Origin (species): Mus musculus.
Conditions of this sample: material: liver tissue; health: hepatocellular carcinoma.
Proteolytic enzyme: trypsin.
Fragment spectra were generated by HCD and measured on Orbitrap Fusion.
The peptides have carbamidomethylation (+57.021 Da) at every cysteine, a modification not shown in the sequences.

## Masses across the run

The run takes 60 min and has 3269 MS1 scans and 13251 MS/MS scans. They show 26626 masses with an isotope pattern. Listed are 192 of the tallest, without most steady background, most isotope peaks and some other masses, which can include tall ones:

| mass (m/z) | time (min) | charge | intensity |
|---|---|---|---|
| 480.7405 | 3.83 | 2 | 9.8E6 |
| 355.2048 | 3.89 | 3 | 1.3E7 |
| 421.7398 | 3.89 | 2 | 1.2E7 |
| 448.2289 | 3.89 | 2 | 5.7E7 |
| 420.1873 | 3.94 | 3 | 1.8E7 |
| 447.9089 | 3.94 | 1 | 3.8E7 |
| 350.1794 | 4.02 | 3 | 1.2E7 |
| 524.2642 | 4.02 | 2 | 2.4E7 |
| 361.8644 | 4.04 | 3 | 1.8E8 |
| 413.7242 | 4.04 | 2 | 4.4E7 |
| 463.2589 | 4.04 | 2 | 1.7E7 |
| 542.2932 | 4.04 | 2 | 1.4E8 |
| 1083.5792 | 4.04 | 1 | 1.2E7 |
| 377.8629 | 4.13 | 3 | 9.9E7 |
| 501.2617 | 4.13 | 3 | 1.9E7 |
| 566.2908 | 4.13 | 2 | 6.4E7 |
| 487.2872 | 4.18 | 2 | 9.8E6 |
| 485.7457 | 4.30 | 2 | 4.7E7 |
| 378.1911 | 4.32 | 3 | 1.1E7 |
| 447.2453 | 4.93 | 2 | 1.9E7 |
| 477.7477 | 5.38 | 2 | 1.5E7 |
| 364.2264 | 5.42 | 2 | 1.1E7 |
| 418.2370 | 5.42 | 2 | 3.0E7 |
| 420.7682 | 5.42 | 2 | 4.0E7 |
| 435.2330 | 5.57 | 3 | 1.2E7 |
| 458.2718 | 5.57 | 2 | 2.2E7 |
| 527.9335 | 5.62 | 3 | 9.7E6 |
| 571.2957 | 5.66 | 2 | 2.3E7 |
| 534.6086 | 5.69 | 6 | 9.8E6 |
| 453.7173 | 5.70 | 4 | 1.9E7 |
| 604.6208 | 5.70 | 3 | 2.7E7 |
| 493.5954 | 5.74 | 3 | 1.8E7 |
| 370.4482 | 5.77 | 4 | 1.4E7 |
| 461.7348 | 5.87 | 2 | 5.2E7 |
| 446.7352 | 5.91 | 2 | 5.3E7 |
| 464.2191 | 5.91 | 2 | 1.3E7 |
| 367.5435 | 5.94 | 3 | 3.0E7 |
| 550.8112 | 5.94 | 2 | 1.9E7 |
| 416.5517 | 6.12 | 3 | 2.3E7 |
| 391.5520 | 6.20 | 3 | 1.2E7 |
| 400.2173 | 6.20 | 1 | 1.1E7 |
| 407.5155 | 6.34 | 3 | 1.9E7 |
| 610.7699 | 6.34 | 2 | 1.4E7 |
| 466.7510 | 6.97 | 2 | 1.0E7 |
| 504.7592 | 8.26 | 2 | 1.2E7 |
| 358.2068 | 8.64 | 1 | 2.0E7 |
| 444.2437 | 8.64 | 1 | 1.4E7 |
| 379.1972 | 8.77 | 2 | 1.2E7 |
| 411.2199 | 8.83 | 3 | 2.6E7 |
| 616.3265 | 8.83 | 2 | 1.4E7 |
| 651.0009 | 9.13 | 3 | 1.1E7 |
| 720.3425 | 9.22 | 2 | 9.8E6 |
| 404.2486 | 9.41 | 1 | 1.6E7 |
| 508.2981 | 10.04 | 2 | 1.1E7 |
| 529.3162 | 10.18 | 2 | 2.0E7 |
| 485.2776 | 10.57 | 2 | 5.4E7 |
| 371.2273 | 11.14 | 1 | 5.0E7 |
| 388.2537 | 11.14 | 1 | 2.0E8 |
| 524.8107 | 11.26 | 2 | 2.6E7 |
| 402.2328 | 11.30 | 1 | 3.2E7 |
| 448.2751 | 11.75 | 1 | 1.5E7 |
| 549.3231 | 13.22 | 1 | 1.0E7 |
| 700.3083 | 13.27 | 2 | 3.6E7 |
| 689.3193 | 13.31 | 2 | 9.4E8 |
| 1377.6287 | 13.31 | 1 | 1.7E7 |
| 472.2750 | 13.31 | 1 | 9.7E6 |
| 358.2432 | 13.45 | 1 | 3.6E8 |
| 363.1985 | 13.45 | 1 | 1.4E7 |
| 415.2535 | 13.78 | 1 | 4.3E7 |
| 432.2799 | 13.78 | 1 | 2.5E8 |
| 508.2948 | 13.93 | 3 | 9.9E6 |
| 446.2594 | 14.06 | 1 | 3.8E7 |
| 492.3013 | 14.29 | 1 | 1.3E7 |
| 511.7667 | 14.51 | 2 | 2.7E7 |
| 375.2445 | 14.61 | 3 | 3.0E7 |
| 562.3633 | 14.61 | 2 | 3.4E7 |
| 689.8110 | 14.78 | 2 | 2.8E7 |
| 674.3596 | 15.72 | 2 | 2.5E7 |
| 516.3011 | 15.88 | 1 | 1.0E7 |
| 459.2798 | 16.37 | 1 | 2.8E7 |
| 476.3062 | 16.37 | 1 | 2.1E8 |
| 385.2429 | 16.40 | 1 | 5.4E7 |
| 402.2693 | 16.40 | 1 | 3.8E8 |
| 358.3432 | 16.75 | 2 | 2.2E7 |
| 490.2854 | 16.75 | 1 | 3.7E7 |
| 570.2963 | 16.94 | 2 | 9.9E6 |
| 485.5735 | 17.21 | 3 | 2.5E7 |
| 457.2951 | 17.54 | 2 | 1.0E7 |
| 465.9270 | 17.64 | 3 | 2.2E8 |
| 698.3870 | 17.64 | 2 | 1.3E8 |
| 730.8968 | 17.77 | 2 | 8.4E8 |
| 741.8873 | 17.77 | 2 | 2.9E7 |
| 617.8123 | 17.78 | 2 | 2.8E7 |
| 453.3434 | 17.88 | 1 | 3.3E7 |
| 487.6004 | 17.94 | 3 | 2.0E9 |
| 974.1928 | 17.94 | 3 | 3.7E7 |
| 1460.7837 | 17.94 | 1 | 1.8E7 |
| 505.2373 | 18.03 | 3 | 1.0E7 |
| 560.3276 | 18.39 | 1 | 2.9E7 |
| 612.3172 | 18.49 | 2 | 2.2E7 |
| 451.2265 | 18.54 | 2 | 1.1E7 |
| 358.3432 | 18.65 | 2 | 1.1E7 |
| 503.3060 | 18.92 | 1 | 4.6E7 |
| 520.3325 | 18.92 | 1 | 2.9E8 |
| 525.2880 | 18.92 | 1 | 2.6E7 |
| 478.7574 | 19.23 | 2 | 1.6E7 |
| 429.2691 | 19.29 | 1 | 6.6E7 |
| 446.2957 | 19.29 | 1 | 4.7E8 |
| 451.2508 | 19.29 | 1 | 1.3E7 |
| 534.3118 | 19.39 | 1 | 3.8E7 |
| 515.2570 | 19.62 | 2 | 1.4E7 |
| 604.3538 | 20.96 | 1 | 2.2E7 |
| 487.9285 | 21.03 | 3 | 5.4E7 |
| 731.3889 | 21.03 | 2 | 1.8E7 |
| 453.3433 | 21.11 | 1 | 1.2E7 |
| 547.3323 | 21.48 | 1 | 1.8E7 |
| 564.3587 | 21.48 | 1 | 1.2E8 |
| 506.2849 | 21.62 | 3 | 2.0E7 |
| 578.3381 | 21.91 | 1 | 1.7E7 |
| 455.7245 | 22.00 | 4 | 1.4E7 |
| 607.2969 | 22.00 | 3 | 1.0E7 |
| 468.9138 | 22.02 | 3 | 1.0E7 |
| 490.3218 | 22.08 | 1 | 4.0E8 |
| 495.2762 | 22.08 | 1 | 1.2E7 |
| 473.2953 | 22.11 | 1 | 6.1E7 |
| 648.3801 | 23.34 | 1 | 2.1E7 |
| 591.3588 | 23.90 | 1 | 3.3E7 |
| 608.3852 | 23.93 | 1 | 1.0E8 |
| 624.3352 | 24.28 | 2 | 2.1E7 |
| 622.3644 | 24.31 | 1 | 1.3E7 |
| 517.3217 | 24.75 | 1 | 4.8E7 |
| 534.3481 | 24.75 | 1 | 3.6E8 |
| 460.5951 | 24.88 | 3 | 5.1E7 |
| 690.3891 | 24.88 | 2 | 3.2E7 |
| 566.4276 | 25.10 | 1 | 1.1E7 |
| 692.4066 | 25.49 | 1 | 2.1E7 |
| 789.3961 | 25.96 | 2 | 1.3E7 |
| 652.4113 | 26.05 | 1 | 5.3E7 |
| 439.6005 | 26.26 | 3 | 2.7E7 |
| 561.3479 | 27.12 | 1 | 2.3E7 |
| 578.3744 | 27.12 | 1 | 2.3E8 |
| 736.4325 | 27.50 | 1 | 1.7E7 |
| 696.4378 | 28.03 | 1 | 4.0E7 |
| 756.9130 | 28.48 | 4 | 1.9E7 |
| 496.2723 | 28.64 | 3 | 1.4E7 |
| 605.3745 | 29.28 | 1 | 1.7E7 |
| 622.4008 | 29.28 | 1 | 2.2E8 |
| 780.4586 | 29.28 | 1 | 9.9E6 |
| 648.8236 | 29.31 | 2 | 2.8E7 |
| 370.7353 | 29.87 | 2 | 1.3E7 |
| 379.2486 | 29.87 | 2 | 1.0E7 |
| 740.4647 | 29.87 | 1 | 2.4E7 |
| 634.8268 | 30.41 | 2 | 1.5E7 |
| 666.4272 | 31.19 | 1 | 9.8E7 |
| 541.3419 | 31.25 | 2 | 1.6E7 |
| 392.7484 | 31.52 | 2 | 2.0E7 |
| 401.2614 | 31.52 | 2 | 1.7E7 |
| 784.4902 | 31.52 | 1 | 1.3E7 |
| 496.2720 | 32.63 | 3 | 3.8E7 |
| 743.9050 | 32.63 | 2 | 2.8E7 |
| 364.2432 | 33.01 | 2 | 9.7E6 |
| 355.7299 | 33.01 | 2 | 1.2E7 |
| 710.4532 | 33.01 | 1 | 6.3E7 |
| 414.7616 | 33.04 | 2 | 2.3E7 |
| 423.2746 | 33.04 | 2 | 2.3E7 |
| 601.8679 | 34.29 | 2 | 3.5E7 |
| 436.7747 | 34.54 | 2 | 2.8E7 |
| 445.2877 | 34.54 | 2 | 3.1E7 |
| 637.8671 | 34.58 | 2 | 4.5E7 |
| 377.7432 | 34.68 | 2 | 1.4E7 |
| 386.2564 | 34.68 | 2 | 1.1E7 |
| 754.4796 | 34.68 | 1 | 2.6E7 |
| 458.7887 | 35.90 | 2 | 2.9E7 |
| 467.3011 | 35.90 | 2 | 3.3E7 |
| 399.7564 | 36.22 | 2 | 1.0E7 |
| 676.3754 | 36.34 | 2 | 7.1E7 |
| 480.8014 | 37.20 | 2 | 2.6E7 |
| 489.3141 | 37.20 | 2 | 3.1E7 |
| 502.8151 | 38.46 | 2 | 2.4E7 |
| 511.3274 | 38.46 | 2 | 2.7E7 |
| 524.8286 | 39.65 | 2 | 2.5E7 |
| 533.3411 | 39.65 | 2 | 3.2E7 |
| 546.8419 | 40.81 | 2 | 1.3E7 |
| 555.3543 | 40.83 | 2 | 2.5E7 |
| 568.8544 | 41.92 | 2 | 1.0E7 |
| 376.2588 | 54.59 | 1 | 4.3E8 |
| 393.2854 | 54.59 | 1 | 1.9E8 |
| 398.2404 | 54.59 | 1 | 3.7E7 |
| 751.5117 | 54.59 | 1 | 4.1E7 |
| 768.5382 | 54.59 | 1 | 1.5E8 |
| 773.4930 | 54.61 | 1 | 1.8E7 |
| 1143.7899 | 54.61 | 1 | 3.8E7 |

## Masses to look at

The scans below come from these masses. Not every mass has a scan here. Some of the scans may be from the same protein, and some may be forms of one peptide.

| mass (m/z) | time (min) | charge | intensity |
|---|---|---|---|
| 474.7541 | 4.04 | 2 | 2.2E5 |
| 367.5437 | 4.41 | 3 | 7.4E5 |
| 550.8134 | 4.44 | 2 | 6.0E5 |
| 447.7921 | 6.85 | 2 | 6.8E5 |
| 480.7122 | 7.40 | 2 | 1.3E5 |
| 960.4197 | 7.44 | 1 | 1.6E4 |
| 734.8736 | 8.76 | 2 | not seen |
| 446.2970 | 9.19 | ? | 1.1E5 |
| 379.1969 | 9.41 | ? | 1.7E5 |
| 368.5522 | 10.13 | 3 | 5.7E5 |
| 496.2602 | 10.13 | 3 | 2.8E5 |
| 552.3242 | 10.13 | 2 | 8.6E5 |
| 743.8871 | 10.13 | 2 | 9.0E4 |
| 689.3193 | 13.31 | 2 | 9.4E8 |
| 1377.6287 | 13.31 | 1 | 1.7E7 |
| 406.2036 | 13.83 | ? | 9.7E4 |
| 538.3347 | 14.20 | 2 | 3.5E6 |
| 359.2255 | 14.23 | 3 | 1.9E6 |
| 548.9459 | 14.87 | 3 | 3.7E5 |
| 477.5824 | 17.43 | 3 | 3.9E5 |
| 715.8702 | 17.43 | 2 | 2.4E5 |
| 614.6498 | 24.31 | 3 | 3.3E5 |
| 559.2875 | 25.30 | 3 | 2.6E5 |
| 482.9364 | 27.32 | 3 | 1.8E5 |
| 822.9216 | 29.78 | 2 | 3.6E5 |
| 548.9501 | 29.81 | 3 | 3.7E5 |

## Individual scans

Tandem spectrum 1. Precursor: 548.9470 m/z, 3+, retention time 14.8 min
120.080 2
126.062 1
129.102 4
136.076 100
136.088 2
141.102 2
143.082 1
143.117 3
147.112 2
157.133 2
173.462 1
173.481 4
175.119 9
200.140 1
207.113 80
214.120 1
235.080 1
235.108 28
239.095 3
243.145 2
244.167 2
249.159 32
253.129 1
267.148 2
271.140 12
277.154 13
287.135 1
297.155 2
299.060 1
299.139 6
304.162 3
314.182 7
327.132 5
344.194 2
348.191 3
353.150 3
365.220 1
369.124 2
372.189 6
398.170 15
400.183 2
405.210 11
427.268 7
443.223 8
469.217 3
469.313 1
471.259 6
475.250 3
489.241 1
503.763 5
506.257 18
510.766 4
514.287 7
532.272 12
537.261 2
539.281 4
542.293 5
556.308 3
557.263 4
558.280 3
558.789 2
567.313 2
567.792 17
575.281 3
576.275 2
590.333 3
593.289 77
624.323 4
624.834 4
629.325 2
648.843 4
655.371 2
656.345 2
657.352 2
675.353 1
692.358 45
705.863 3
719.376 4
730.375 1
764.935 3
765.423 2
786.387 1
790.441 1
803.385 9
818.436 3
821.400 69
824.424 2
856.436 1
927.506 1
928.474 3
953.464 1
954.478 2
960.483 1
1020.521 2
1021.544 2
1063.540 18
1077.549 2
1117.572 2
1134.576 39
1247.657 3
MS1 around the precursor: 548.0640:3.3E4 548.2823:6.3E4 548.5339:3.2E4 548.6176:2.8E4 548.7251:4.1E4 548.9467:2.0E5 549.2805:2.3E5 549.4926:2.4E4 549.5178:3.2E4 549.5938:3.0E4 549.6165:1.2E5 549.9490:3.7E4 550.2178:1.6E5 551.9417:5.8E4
Proposed sequence: AYYIAK[GG]EVSTTER
How sure: 0.99
Explained peaks: 136.076 (imm(Y)); 175.119 (y1); 207.113 (a2); 235.108 (b2); 249.159 (YI-CO internal); 277.154 (YI internal); 287.135 (y2-NH3); 299.139 (YY-CO internal); 304.162 (y2); 314.182 (AK[GG] internal); 327.132 (YY internal); 344.194 (K[GG]E-CO internal); 348.191 (YIA internal); 372.189 (K[GG]E internal); 398.170 (b3); 405.210 (y3); 427.268 (IAK[GG] internal); 443.223 (AK[GG]E internal); 471.259 (K[GG]EV internal); 506.257 (y4); 532.272 (y8++); 542.293 (AK[GG]EV internal); 556.308 (IAK[GG]E internal); 558.789 (y9-H2O++); 567.792 (y9++); 575.281 (y5-H2O); 590.333 (YIAK[GG] internal); 593.289 (y5); 692.358 (y6); 705.863 (y11++); 803.385 (y7-H2O); 821.400 (y7); 824.424 (b6); 953.464 (b7); 1063.540 (y8); 1134.576 (y9); 1247.657 (y10)

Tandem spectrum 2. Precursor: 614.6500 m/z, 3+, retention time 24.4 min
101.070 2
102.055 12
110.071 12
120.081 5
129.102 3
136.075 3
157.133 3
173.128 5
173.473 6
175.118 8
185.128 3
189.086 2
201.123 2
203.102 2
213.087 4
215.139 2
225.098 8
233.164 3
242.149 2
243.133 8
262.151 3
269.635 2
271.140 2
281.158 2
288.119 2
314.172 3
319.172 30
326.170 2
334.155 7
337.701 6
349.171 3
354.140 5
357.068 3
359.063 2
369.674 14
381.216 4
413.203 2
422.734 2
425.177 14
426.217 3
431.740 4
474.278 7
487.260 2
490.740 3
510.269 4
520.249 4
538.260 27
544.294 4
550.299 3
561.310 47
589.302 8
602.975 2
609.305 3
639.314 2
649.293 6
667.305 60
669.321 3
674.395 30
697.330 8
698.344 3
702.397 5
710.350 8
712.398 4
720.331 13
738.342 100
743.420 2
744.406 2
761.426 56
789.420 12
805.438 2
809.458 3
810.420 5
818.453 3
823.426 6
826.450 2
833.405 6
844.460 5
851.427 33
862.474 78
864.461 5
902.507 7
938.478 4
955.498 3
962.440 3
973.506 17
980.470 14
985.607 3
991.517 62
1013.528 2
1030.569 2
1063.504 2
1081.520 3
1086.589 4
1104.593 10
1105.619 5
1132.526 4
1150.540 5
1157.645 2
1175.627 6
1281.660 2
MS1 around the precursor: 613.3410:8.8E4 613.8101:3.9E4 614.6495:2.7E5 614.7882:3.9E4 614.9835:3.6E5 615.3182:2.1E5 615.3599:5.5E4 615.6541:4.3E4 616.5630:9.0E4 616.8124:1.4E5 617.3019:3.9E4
Proposed sequence: HSEALEALETSIK[GG]GSR
How sure: 0.99
Explained peaks: 102.055 (imm(E)); 110.071 (imm(H)); 157.133 (AL-CO internal); 173.128 (SI-CO internal); 175.118 (y1); 185.128 (AL internal); 189.086 (TS internal); 201.123 (SI internal); 215.139 (LE-CO internal); 225.098 (b2); 243.133 (LE internal); 262.151 (y2); 269.635 (b5++); 281.158 (y4++); 288.119 (SEA internal); 314.172 (EAL internal); 319.172 (y3); 334.155 (b6++); 337.701 (y5++); 354.140 (b3); 369.674 (b7++); 381.216 (y6++); 422.734 (y7-H2O++); 425.177 (b4); 426.217 (b8++); 431.740 (y7++); 487.260 (y8-H2O++); 490.740 (b9++); 510.269 (a5); 520.249 (b5-H2O); 538.260 (b5); 561.310 (y4); 639.314 (a6); 649.293 (b6-H2O); 667.305 (b6); 674.395 (y5); 710.350 (a7); 720.331 (b7-H2O); 738.342 (b7); 743.420 (y6-H2O); 744.406 (y6-NH3); 761.426 (y6); 823.426 (a8); 833.405 (b8-H2O); 844.460 (y7-H2O); 851.427 (b8); 862.474 (y7); 973.506 (y8-H2O); 980.470 (b9); 991.517 (y8); 1063.504 (b10-H2O); 1081.520 (b10); 1086.589 (y9-H2O); 1104.593 (y9); 1150.540 (b11-H2O); 1175.627 (y10)

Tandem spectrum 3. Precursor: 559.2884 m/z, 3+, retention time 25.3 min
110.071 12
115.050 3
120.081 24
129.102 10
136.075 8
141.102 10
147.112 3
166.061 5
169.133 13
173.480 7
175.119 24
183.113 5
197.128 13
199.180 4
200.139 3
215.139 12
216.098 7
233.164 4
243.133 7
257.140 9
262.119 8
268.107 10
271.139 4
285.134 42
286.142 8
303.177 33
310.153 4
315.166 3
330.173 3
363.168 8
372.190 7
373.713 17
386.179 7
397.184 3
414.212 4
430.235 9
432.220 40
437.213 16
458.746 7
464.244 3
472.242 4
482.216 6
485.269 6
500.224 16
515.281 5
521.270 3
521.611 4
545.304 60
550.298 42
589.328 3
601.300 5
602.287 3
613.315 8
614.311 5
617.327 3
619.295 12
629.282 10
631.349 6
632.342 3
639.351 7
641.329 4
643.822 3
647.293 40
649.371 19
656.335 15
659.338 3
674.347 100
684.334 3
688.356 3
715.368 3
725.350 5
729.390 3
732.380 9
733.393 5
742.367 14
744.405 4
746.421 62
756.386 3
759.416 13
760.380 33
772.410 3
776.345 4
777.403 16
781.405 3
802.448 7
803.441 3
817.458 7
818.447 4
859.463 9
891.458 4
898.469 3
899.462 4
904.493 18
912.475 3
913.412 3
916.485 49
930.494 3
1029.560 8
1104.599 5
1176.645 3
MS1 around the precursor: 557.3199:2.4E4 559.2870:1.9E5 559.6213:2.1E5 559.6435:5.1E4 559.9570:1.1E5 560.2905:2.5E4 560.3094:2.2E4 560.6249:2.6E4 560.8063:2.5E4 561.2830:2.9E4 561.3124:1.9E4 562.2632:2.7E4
Proposed sequence: FHTNFLK[GG]EIEQR
How sure: 0.99
Explained peaks: 110.071 (imm(H)); 120.081 (imm(F)); 175.119 (y1); 215.139 (EI-CO internal); 216.098 (TN internal); 243.133 (EI internal); 257.140 (a2); 262.119 (NF internal); 285.134 (b2); 303.177 (y2); 363.168 (TNF internal); 372.190 (K[GG]E internal); 386.179 (b3); 414.212 (y3-H2O); 432.220 (y3); 458.746 (y6++); 482.216 (b4-H2O); 485.269 (LK[GG]E internal); 500.224 (b4); 545.304 (y4); 614.311 (b9-NH3++); 619.295 (a5); 629.282 (b5-H2O); 632.342 (FLK[GG]E internal); 647.293 (b5); 656.335 (y5-H2O); 674.347 (y5); 732.380 (a6); 742.367 (b6-H2O); 756.386 (y11-NH3++); 760.380 (b6); 898.469 (y6-H2O); 899.462 (y6-NH3); 916.485 (y6); 1029.560 (y7); 1176.645 (y8)

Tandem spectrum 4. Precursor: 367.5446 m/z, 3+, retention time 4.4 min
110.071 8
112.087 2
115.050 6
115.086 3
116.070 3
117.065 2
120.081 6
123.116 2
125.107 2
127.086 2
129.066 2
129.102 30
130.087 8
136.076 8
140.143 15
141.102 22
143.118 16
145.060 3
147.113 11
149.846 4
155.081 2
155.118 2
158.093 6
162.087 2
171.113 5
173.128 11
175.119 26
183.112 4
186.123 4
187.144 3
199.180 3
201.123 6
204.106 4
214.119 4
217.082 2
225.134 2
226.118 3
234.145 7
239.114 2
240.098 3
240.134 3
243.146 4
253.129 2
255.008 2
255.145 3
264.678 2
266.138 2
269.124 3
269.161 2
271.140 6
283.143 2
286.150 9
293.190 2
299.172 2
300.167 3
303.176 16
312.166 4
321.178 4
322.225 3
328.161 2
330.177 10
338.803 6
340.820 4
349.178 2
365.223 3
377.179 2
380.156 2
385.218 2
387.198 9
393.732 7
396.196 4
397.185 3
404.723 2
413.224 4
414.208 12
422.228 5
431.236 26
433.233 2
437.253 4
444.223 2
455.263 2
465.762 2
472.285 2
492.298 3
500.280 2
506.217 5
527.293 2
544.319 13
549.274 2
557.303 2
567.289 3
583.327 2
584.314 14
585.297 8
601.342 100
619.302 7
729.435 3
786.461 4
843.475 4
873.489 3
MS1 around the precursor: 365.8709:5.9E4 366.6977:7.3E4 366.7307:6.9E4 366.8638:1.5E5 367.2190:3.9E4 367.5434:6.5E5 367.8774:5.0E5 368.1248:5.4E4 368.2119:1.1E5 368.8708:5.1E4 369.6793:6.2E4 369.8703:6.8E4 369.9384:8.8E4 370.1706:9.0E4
Proposed sequence: LSGK[GG]GLQQR
How sure: 0.99
Explained peaks: 112.087 (imm(R-NH3)); 117.065 (SG-CO internal); 143.118 (GL-CO internal); 145.060 (SG internal); 158.093 (y1-NH3); 171.113 (GL internal); 173.128 (a2); 175.119 (y1); 183.112 (b2-H2O); 201.123 (b2); 240.134 (b3-H2O); 286.150 (y2-NH3); 299.172 (GLQ internal); 300.167 (GK[GG] internal); 303.176 (y2); 387.198 (SGK[GG] internal); 413.224 (y3-H2O); 414.208 (y3-NH3); 431.236 (y3); 472.285 (a4); 500.280 (b4); 527.293 (y4-NH3); 544.319 (y4); 557.303 (b5); 584.314 (y5-NH3); 601.342 (y5); 843.475 (y6)

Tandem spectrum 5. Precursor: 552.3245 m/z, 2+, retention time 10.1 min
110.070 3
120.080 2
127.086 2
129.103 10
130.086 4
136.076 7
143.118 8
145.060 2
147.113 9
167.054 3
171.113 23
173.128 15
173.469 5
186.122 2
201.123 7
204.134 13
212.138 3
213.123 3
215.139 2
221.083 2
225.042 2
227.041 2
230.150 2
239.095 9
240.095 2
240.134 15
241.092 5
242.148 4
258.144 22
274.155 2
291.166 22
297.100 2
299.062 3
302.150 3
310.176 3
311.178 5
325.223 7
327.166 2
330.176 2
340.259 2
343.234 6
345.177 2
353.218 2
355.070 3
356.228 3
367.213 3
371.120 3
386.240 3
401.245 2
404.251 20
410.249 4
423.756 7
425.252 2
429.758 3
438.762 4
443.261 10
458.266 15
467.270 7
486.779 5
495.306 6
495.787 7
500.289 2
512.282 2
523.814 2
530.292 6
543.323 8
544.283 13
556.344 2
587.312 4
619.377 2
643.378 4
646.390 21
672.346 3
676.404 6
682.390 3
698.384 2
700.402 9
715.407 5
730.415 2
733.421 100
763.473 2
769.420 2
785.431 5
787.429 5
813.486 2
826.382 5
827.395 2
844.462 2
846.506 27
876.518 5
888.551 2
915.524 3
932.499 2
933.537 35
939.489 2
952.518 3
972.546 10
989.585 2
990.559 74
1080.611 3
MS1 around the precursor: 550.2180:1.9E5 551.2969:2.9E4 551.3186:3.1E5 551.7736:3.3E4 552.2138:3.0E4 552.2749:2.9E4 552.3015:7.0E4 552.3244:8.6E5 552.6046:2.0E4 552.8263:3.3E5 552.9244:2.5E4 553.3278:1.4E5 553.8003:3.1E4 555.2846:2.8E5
Proposed sequence: LGSLSK[GG]LSGK
How sure: 0.99
Explained peaks: 129.103 (y1-H2O); 130.086 (y1-NH3); 143.118 (a2); 145.060 (GS internal); 147.113 (y1); 171.113 (b2); 173.128 (SL-CO internal); 186.122 (y2-H2O); 201.123 (SL internal); 204.134 (y2); 230.150 (a3); 240.134 (b3-H2O); 258.144 (b3); 291.166 (y3); 330.176 (SK[GG] internal); 345.177 (GSLS internal); 353.218 (b4-H2O); 356.228 (K[GG]L internal); 367.213 (y6++); 386.240 (y4-H2O); 404.251 (y4); 423.756 (y7++); 425.252 (LSK[GG]-H2O internal); 443.261 (LSK[GG] internal); 458.266 (b5); 467.270 (y8++); 486.779 (y9-H2O++); 495.787 (y9++); 530.292 (SLSK[GG] internal); 543.323 (p-H2O++); 556.344 (LSK[GG]L internal); 646.390 (y5); 682.390 (b6-H2O); 700.402 (b6); 715.407 (y6-H2O); 733.421 (y6); 813.486 (b7); 846.506 (y7); 915.524 (y8-H2O); 933.537 (y8); 972.546 (y9-H2O); 990.559 (y9)

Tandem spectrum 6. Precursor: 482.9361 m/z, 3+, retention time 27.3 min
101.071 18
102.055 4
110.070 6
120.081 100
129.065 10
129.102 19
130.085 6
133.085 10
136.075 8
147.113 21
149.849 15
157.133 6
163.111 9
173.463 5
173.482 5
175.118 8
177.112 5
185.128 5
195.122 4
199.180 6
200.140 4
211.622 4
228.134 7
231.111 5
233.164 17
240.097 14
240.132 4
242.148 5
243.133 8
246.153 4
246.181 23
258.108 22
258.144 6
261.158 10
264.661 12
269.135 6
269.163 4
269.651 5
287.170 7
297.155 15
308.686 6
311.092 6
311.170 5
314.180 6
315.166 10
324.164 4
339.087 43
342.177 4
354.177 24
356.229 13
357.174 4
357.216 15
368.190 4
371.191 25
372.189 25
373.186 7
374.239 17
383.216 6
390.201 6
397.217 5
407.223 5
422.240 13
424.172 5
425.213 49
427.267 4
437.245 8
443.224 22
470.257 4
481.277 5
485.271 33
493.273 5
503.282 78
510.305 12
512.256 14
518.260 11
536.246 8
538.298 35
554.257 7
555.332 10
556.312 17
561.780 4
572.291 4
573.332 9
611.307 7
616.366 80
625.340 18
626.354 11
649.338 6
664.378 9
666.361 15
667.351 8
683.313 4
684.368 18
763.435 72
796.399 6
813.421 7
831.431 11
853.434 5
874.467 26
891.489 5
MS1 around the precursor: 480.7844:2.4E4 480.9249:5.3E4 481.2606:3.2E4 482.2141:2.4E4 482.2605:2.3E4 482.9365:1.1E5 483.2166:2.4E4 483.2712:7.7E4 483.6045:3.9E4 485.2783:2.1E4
Proposed sequence: EK[GG]ALQFLEQVK
How sure: 0.99
Explained peaks: 101.071 (imm(Q)); 102.055 (a1); 120.081 (imm(F)); 129.102 (y1-H2O); 130.085 (y1-NH3); 147.113 (y1); 157.133 (AL-CO internal); 185.128 (AL internal); 200.140 (QV-CO internal); 228.134 (QV internal); 233.164 (FL-CO internal); 240.097 (EQ-H2O internal); 242.148 (LQ internal); 243.133 (LE internal); 246.181 (y2); 258.108 (EQ internal); 261.158 (FL internal); 269.651 (b4-H2O++); 308.686 (y5++); 314.180 (K[GG]A internal); 354.177 (b2-H2O); 356.229 (y3-H2O); 357.174 (EQV internal); 357.216 (y3-NH3); 371.191 (LEQ internal); 372.189 (b2); 374.239 (y3); 390.201 (FLE internal); 425.213 (b3-H2O); 427.267 (K[GG]AL internal); 437.245 (y7-H2O++); 443.224 (b3); 470.257 (LEQV internal); 485.271 (y4-H2O); 503.282 (y4); 518.260 (QFLE internal); 538.298 (b4-H2O); 556.312 (b4); 616.366 (y5); 666.361 (b5-H2O); 684.368 (b5); 763.435 (y6); 813.421 (b6-H2O); 831.431 (b6); 874.467 (y7-NH3); 891.489 (y7)

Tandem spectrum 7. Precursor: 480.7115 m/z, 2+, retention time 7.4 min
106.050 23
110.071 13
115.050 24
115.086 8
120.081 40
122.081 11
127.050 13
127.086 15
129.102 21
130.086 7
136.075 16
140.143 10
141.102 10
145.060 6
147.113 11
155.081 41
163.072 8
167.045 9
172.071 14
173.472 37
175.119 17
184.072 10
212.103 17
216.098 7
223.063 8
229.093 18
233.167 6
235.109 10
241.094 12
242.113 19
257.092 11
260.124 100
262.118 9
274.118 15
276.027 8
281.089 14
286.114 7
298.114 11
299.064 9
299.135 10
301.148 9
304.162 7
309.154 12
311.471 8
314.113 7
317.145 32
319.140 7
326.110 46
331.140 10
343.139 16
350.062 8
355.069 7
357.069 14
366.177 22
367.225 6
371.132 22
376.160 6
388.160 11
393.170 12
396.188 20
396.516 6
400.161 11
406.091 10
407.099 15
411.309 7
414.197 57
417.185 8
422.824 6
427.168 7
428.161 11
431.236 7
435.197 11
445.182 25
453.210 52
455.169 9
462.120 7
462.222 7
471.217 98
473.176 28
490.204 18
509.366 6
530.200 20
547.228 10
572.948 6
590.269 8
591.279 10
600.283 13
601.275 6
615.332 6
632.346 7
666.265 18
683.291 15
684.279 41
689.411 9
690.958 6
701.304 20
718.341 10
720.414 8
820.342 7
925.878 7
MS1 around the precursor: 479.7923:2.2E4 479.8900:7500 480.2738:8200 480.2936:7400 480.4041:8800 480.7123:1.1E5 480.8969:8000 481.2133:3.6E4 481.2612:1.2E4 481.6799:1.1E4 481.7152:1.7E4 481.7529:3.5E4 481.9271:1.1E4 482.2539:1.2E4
Proposed sequence: GGGGNFGPGPGS
How sure: 0.99
Explained peaks: 106.050 (y1); 115.050 (b2); 120.081 (imm(F)); 127.086 (GP-CO internal); 145.060 (y2-H2O); 155.081 (GP internal); 163.072 (y2); 172.071 (b3); 212.103 (GPG internal); 229.093 (b4); 242.113 (y3-H2O); 260.124 (y3); 262.118 (NF internal); 286.114 (GGGN internal); 299.135 (y4-H2O); 309.154 (GPGP internal); 317.145 (y4); 319.140 (GNF internal); 326.110 (b5-NH3); 343.139 (b5); 376.160 (GGNF internal); 396.188 (y5-H2O); 414.197 (y5); 453.210 (y6-H2O); 471.217 (y6); 473.176 (b6-NH3); 490.204 (b6); 530.200 (b7-NH3); 547.228 (b7); 600.283 (y7-H2O); 683.291 (b9-H2O); 684.279 (b9-NH3); 701.304 (b9)

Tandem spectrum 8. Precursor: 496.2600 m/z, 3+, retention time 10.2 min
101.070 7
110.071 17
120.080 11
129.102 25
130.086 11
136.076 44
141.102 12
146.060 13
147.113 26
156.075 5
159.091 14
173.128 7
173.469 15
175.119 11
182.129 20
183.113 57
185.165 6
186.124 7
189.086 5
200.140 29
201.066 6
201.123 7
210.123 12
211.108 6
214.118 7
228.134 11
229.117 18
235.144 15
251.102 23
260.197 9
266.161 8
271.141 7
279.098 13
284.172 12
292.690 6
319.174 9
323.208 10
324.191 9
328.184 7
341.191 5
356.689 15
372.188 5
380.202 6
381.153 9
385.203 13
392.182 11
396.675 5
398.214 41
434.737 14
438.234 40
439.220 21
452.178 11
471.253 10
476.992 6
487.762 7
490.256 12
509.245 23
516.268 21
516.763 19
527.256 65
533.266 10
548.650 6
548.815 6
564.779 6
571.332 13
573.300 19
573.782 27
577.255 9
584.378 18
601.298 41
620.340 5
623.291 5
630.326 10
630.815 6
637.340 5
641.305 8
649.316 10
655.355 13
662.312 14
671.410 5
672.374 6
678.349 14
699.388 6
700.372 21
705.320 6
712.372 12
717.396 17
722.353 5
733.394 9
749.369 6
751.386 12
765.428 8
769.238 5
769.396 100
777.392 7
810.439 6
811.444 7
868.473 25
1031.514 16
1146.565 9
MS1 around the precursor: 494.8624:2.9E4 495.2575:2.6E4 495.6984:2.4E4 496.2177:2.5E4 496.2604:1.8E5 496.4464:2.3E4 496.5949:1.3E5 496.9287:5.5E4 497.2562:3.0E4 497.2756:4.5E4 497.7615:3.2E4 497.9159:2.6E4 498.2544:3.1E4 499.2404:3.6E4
Proposed sequence: QVLDYVK[GG]EGGHK
How sure: 0.99
Explained peaks: 101.070 (a1); 110.071 (imm(H)); 129.102 (y1-H2O); 130.086 (y1-NH3); 136.076 (imm(Y)); 147.113 (y1); 200.140 (a2); 201.123 (LD-CO internal); 210.123 (b2-H2O); 211.108 (b2-NH3); 228.134 (b2); 229.117 (LD internal); 251.102 (DY-CO internal); 266.161 (y2-H2O); 279.098 (DY internal); 284.172 (y2); 323.208 (b3-H2O); 324.191 (b3-NH3); 328.184 (VLD internal); 341.191 (y3); 372.188 (K[GG]E internal); 380.202 (y4-H2O); 381.153 (EGGH internal); 385.203 (y6++); 392.182 (LDY internal); 398.214 (y4); 434.737 (y7++); 438.234 (b4-H2O); 439.220 (b4-NH3); 471.253 (VK[GG]E internal); 490.256 (p-H2O+++); 509.245 (y5-H2O); 516.268 (y8++); 527.256 (y5); 564.779 (b9-H2O++); 573.782 (y9++); 601.298 (b5-H2O); 630.326 (y10++); 662.312 (b11-NH3++); 700.372 (b6-H2O); 751.386 (y6-H2O); 769.396 (y6); 868.473 (y7); 1031.514 (y8); 1146.565 (b9)

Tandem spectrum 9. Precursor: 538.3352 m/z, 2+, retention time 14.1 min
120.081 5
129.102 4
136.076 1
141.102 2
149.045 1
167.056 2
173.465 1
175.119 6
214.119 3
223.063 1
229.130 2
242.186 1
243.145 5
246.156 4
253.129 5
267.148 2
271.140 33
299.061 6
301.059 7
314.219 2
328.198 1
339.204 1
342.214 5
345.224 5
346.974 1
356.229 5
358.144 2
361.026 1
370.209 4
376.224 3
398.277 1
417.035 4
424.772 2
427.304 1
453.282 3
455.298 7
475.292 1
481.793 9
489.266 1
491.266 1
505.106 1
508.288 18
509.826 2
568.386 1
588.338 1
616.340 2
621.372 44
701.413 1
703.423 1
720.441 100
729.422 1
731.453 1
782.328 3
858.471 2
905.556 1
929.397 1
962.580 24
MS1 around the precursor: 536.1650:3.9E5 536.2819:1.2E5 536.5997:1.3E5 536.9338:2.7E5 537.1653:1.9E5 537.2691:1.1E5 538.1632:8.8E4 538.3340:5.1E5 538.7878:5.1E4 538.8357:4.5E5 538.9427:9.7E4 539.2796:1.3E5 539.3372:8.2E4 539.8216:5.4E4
Proposed sequence: IK[GG]VIYVAR
How sure: 0.99
Explained peaks: 136.076 (imm(Y)); 175.119 (y1); 229.130 (y2-NH3); 246.156 (y2); 314.219 (K[GG]V-CO internal); 328.198 (y3-NH3); 339.204 (b2-NH3); 342.214 (K[GG]V internal); 345.224 (y3); 356.229 (b2); 376.224 (VIY internal); 427.304 (a3); 455.298 (b3); 475.292 (VIYV internal); 481.793 (y7++); 491.266 (y4-NH3); 508.288 (y4); 568.386 (b4); 621.372 (y5); 720.441 (y6); 962.580 (y7)

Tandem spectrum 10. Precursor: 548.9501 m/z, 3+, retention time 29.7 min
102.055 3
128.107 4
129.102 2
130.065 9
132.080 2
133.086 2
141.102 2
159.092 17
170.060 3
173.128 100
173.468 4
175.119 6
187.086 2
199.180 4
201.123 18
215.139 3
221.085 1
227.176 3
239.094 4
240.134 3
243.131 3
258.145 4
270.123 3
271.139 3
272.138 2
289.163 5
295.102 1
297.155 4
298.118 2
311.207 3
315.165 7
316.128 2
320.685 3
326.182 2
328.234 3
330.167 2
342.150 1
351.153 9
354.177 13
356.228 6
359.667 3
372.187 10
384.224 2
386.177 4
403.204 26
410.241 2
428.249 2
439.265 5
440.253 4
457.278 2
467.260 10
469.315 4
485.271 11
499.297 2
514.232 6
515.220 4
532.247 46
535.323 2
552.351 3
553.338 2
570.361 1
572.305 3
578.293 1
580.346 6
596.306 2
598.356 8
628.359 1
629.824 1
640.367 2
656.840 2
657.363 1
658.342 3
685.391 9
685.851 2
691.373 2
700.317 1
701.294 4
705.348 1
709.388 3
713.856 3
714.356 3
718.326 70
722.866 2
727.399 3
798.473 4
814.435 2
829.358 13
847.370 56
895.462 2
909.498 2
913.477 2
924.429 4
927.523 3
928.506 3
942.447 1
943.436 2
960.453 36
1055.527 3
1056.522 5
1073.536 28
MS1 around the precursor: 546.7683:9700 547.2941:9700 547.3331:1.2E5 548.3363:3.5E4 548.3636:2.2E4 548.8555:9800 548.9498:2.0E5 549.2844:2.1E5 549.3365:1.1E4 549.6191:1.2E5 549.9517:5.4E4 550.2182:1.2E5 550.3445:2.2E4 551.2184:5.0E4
Proposed sequence: SIEK[GG]LLEWENNR
How sure: 0.99
Explained peaks: 102.055 (imm(E)); 159.092 (imm(W)); 173.128 (a2); 175.119 (y1); 199.180 (LL-CO internal); 201.123 (b2); 227.176 (LL internal); 272.138 (y2-NH3); 289.163 (y2); 298.118 (EW-H2O internal); 316.128 (EW internal); 328.234 (K[GG]L-CO internal); 330.167 (b3); 351.153 (y5-NH3++); 354.177 (EK[GG]-H2O internal); 356.228 (K[GG]L internal); 359.667 (y5++); 372.187 (EK[GG] internal); 386.177 (y3-NH3); 403.204 (y3); 467.260 (IEK[GG]-H2O internal); 469.315 (K[GG]LL internal); 485.271 (IEK[GG] internal); 514.232 (y4-H2O); 515.220 (y4-NH3); 532.247 (y4); 572.305 (b4); 598.356 (IEK[GG]L internal); 658.342 (y9++); 685.391 (b5); 700.317 (y5-H2O); 701.294 (y5-NH3); 713.856 (y10-H2O++); 714.356 (y10-NH3++); 718.326 (y5); 722.866 (y10++); 798.473 (b6); 829.358 (y6-H2O); 847.370 (y6); 909.498 (b7-H2O); 927.523 (b7); 942.447 (y7-H2O); 943.436 (y7-NH3); 960.453 (y7); 1055.527 (y8-H2O); 1073.536 (y8)

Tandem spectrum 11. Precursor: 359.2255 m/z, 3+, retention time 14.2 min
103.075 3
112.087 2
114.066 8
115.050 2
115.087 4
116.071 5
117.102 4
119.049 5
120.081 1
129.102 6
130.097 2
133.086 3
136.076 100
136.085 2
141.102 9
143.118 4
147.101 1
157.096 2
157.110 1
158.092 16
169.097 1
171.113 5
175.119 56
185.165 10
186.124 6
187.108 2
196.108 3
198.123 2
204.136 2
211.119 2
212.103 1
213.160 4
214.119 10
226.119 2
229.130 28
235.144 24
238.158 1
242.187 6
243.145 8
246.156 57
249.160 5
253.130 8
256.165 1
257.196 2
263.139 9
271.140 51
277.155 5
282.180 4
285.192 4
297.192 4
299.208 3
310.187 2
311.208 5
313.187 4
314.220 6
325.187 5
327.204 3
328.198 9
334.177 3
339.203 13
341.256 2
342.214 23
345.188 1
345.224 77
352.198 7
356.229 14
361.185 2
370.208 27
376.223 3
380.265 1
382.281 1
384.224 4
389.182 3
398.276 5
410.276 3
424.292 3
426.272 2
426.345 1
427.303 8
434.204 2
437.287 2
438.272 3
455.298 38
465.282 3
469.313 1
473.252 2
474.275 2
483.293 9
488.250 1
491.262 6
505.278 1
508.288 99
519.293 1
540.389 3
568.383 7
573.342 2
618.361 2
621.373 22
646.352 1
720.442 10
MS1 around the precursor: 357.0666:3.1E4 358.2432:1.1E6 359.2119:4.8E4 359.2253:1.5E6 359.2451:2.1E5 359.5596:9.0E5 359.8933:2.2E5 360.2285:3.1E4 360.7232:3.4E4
Same neutral mass as scan 9, at another charge and at about the same time. Recurring here: scan 9's b3, b4, y1, y2, y3, y4, y5 and y6.
Proposed sequence: IK[GG]VIYVAR
How sure: 0.98
Explained peaks: 112.087 (imm(R-NH3)); 136.076 (imm(Y)); 143.118 (VA-CO internal); 157.110 (y1-H2O); 158.092 (y1-NH3); 171.113 (VA internal); 175.119 (y1); 185.165 (VI-CO internal); 213.160 (VI internal); 229.130 (y2-NH3); 235.144 (YV-CO internal); 246.156 (y2); 249.160 (IY-CO internal); 263.139 (YV internal); 277.155 (IY internal); 314.220 (K[GG]V-CO internal); 328.198 (y3-NH3); 334.177 (YVA internal); 339.203 (b2-NH3); 342.214 (K[GG]V internal); 345.224 (y3); 356.229 (b2); 376.223 (VIY internal); 427.303 (a3); 437.287 (b3-H2O); 438.272 (b3-NH3); 455.298 (b3); 491.262 (y4-NH3); 508.288 (y4); 540.389 (a4); 568.383 (b4); 618.361 (K[GG]VIY internal); 621.373 (y5); 720.442 (y6)

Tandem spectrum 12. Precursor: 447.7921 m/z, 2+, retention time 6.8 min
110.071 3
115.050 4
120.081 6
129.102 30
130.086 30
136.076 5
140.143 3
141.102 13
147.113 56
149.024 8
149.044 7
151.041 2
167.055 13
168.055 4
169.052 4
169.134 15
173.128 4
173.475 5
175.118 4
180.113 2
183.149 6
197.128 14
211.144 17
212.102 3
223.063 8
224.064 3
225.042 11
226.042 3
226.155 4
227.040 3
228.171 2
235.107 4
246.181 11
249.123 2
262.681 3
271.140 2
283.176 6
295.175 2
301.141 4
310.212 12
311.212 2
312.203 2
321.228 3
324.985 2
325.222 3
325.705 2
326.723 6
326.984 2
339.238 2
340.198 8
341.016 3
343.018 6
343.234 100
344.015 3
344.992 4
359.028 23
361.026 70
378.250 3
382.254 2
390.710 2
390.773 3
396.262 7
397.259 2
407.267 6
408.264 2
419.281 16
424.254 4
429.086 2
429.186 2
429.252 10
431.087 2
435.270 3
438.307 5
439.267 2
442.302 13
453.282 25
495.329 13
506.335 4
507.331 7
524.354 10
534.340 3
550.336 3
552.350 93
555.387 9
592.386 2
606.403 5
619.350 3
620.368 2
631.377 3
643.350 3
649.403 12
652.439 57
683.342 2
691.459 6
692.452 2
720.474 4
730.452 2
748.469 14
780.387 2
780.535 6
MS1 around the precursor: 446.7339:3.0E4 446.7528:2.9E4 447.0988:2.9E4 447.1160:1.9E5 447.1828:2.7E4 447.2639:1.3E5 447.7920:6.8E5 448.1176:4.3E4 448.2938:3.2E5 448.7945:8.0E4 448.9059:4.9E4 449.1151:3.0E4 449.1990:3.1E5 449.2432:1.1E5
Proposed sequence: K[GG]PLVPVK
How sure: 0.99
Explained peaks: 129.102 (y1-H2O); 130.086 (y1-NH3); 147.113 (y1); 169.134 (VP-CO internal); 183.149 (PL-CO internal); 197.128 (VP internal); 211.144 (PL internal); 228.171 (y2-H2O); 246.181 (y2); 310.212 (PLV internal); 312.203 (a2); 325.222 (y3-H2O); 326.723 (y6++); 340.198 (b2); 343.234 (y3); 407.267 (PLVP internal); 435.270 (b3-H2O); 442.302 (y4); 453.282 (b3); 506.335 (PLVPV internal); 524.354 (a4); 534.340 (b4-H2O); 552.350 (b4); 555.387 (y5); 649.403 (b5); 652.439 (y6); 720.474 (a6); 748.469 (b6)

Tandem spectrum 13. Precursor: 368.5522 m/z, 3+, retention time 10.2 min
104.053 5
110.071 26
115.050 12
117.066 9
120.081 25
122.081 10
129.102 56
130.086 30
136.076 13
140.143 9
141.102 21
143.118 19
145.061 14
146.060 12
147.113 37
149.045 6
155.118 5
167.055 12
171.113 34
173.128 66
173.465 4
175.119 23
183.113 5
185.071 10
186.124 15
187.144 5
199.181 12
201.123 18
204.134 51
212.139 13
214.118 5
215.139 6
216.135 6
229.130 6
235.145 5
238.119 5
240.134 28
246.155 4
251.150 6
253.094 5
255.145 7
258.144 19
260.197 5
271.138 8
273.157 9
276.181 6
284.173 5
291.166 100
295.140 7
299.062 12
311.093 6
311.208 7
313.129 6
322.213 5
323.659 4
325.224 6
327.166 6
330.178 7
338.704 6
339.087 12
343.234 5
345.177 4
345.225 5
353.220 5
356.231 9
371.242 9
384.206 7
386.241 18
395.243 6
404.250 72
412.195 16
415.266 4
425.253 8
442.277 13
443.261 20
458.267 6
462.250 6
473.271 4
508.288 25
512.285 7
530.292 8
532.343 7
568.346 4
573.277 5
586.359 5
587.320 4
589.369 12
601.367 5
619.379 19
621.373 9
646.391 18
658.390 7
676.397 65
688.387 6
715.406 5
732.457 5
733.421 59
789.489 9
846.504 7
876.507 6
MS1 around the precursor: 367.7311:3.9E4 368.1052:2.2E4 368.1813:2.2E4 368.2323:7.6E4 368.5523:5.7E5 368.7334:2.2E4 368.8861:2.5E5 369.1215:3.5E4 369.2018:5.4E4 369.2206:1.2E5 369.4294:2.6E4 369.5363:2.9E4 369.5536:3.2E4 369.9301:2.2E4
The same neutral mass as scan 5, at another charge and at about the same time. The peaks in common include scan 5's b3, y1, y2, y3, y4, y5, y6 and y7.
Proposed sequence: LGSLSK[GG]LSGK
How sure: 0.99
Explained peaks: 129.102 (y1-H2O); 130.086 (y1-NH3); 143.118 (a2); 147.113 (y1); 171.113 (b2); 186.124 (y2-H2O); 204.134 (y2); 240.134 (b3-H2O); 258.144 (b3); 273.157 (y3-H2O); 291.166 (y3); 345.177 (GSLS internal); 353.220 (b4-H2O); 386.241 (y4-H2O); 404.250 (y4); 425.253 (LSK[GG]-H2O internal); 443.261 (LSK[GG] internal); 530.292 (SLSK[GG] internal); 646.391 (y5); 715.406 (y6-H2O); 733.421 (y6); 846.504 (y7)

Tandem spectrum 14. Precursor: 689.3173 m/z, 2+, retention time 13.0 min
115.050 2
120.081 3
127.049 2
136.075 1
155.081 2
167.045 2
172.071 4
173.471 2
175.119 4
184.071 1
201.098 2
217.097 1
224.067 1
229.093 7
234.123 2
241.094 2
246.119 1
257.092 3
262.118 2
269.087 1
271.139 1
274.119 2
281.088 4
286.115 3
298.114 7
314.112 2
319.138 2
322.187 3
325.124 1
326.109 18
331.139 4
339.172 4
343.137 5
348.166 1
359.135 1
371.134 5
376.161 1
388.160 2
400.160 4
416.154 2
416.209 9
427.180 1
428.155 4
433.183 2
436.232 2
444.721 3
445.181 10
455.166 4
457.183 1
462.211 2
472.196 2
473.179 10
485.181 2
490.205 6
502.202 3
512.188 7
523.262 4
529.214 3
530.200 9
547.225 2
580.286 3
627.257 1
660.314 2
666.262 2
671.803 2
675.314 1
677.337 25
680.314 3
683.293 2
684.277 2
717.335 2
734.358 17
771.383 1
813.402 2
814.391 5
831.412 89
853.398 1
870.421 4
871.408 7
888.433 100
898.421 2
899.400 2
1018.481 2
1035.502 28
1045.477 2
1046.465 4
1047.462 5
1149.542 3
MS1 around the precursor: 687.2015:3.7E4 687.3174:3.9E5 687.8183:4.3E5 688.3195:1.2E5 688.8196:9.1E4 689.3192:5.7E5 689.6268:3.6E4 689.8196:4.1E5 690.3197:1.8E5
Relative to scan 7, the neutral mass is about 417.21 Da heavier. The peaks in common include scan 7's b2, b3, b4, b5, b6 and b7. Shifted by that mass: scan 7's y1 to 523.262 (y4 here), y2 to 580.286 (y5 here), y3 to 677.337 (y6 here), y4 to 734.358 (y7 here), y5 to 831.412 (y8 here).
Proposed sequence: GGGGNFGPGPGSNFR
How sure: 0.99
Explained peaks: 115.050 (b2); 120.081 (imm(F)); 155.081 (GP internal); 172.071 (b3); 175.119 (y1); 201.098 (a4); 229.093 (b4); 234.123 (NF-CO internal); 262.118 (NF internal); 286.115 (GGGN internal); 319.138 (GNF internal); 322.187 (y2); 325.124 (b5-H2O); 326.109 (b5-NH3); 343.137 (b5); 376.161 (GGNF internal); 416.209 (y8++); 436.232 (y3); 444.721 (y9++); 462.211 (a6); 472.196 (b6-H2O); 473.179 (b6-NH3); 490.205 (b6); 523.262 (y4); 529.214 (b7-H2O); 530.200 (b7-NH3); 547.225 (b7); 580.286 (y5); 627.257 (b8-NH3); 660.314 (y6-NH3); 677.337 (y6); 680.314 (p-H2O++); 683.293 (b9-H2O); 684.277 (b9-NH3); 717.335 (y7-NH3); 734.358 (y7); 813.402 (y8-H2O); 814.391 (y8-NH3); 831.412 (y8); 870.421 (y9-H2O); 871.408 (y9-NH3); 888.433 (y9); 1018.481 (y10-NH3); 1035.502 (y10); 1149.542 (y11)

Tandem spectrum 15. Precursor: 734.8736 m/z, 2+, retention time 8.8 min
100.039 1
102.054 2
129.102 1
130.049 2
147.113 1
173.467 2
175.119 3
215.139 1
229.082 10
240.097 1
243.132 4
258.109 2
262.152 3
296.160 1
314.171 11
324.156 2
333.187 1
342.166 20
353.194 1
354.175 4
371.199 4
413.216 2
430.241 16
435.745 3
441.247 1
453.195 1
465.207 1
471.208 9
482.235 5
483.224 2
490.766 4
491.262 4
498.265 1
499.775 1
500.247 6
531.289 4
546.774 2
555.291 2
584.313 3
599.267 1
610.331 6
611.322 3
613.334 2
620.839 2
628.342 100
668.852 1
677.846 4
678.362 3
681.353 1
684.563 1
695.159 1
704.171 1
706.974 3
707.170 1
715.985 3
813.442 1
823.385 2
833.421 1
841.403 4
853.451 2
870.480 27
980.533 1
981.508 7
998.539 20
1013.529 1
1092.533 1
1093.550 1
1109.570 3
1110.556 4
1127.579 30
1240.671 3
Proposed sequence: [Acetyl]-GEIEQK[GG]PTPASR
How sure: 0.99
Explained peaks: 100.039 (b1); 102.054 (imm(E)); 175.119 (y1); 215.139 (EI-CO internal); 229.082 (b2); 240.097 (EQ-H2O internal); 243.132 (EI internal); 258.109 (EQ internal); 262.152 (y2); 296.160 (PTP internal); 314.171 (a3); 324.156 (b3-H2O); 333.187 (y3); 342.166 (b3); 413.216 (y4-NH3); 430.241 (y4); 435.745 (y7++); 441.247 (K[GG]PT internal); 453.195 (b4-H2O); 471.208 (b4); 482.235 (EQK[GG]-H2O internal); 490.766 (y8-H2O++); 491.262 (y8-NH3++); 499.775 (y8++); 500.247 (EQK[GG] internal); 531.289 (y5); 555.291 (y9-H2O++); 599.267 (b5); 610.331 (y6-H2O); 613.334 (IEQK[GG] internal); 620.839 (y10++); 628.342 (y6); 841.403 (b6); 853.451 (y7-NH3); 870.480 (y7); 980.533 (y8-H2O); 981.508 (y8-NH3); 998.539 (y8); 1109.570 (y9-H2O); 1110.556 (y9-NH3); 1127.579 (y9); 1240.671 (y10)

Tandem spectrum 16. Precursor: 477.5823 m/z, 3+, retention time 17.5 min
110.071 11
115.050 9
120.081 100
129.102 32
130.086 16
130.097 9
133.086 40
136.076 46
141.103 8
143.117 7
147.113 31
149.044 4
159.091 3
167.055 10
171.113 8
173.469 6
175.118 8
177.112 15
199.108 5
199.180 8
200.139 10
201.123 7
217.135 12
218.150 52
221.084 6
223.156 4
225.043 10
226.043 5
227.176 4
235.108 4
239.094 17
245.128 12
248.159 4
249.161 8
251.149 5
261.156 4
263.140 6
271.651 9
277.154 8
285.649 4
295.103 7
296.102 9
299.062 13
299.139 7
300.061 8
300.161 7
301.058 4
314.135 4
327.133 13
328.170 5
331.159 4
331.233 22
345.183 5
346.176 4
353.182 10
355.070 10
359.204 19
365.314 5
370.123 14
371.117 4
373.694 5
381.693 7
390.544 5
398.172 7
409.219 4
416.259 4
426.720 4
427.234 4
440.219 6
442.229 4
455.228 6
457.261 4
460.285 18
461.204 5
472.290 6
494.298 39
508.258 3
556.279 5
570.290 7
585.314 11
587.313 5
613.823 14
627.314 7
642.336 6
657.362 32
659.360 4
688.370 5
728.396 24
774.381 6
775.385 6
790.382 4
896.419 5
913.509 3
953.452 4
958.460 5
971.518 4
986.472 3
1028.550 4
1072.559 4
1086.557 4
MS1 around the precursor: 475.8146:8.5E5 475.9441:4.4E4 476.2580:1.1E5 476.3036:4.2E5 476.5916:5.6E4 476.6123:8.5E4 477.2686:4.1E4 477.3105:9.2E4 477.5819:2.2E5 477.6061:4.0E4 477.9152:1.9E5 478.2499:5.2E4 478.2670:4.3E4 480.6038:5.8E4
Proposed sequence: FPTDK[GG]AYYIAK
How sure: 0.99
Explained peaks: 120.081 (imm(F)); 129.102 (y1-H2O); 130.086 (y1-NH3); 136.076 (imm(Y)); 147.113 (y1); 200.139 (y2-H2O); 201.123 (y2-NH3); 217.135 (a2); 218.150 (y2); 245.128 (b2); 314.135 (PTD internal); 331.233 (y3); 346.176 (b3); 398.172 (AYY internal); 440.219 (YYI internal); 461.204 (b4); 494.298 (y4); 627.314 (PTDK[GG]A internal); 642.336 (y10++); 657.362 (y5); 728.396 (y6); 774.381 (b6)

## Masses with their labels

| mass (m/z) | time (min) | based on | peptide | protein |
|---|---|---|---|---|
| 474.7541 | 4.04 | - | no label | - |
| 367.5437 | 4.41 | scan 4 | LSGK[GG]GLQQR | Farp1 |
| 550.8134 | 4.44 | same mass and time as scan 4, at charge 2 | LSGK[GG]GLQQR | Farp1 |
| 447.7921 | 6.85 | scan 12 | K[GG]PLVPVK | Sult1a1 |
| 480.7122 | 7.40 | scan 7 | GGGGNFGPGPGS | Hnrnpa2b1 |
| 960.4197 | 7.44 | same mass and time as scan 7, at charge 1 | GGGGNFGPGPGS | Hnrnpa2b1 |
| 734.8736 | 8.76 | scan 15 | [Acetyl]-GEIEQK[GG]PTPASR | Farp1 |
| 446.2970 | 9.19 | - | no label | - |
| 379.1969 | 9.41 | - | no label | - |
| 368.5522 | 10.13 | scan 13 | LGSLSK[GG]LSGK | Farp1 |
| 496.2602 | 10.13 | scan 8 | QVLDYVK[GG]EGGHK | Farp1 |
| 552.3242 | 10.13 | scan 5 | LGSLSK[GG]LSGK | Farp1 |
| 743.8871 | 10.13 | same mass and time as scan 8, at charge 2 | QVLDYVK[GG]EGGHK | Farp1 |
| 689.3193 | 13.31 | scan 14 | GGGGNFGPGPGSNFR | Hnrnpa2b1 |
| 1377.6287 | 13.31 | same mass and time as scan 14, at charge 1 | GGGGNFGPGPGSNFR | Hnrnpa2b1 |
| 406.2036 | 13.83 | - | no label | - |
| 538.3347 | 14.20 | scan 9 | IK[GG]VIYVAR | Sult1a1 |
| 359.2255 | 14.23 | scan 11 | IK[GG]VIYVAR | Sult1a1 |
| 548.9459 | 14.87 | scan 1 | AYYIAK[GG]EVSTTER | Farp1 |
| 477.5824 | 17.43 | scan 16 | FPTDK[GG]AYYIAK | Farp1 |
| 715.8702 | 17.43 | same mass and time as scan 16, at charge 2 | FPTDK[GG]AYYIAK | Farp1 |
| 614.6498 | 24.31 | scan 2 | HSEALEALETSIK[GG]GSR | Farp1 |
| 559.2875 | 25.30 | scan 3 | FHTNFLK[GG]EIEQR | Farp1 |
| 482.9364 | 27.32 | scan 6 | EK[GG]ALQFLEQVK | Cct6a |
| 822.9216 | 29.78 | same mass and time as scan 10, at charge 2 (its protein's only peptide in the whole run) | SIEK[GG]LLEWENNR | Chic2 (rests on one peptide) |
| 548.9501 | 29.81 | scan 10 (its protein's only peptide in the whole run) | SIEK[GG]LLEWENNR | Chic2 (rests on one peptide) |

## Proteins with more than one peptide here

- Scans 1, 2, 3, 4, 5, 8, 13, 15 and 16: 8 peptides of FERM, ARHGEF and pleckstrin domain-containing protein 1 (Farp1, F8VPU2). These scans cover residues 2-13, 346-357, 538-555, 596-607, 647-662 and 766-780 of its 1048 residues.
- Scans 7 and 14: 2 peptides of Heterogeneous nuclear ribonucleoproteins A2/B1 (Hnrnpa2b1, O88569). These scans cover residues 214-228 of its 353 residues.
- Scans 9, 11 and 12: 2 peptides of Sulfotransferase 1A1 (Sult1a1, P52840). These scans cover residues 6-12 and 119-126 of its 291 residues.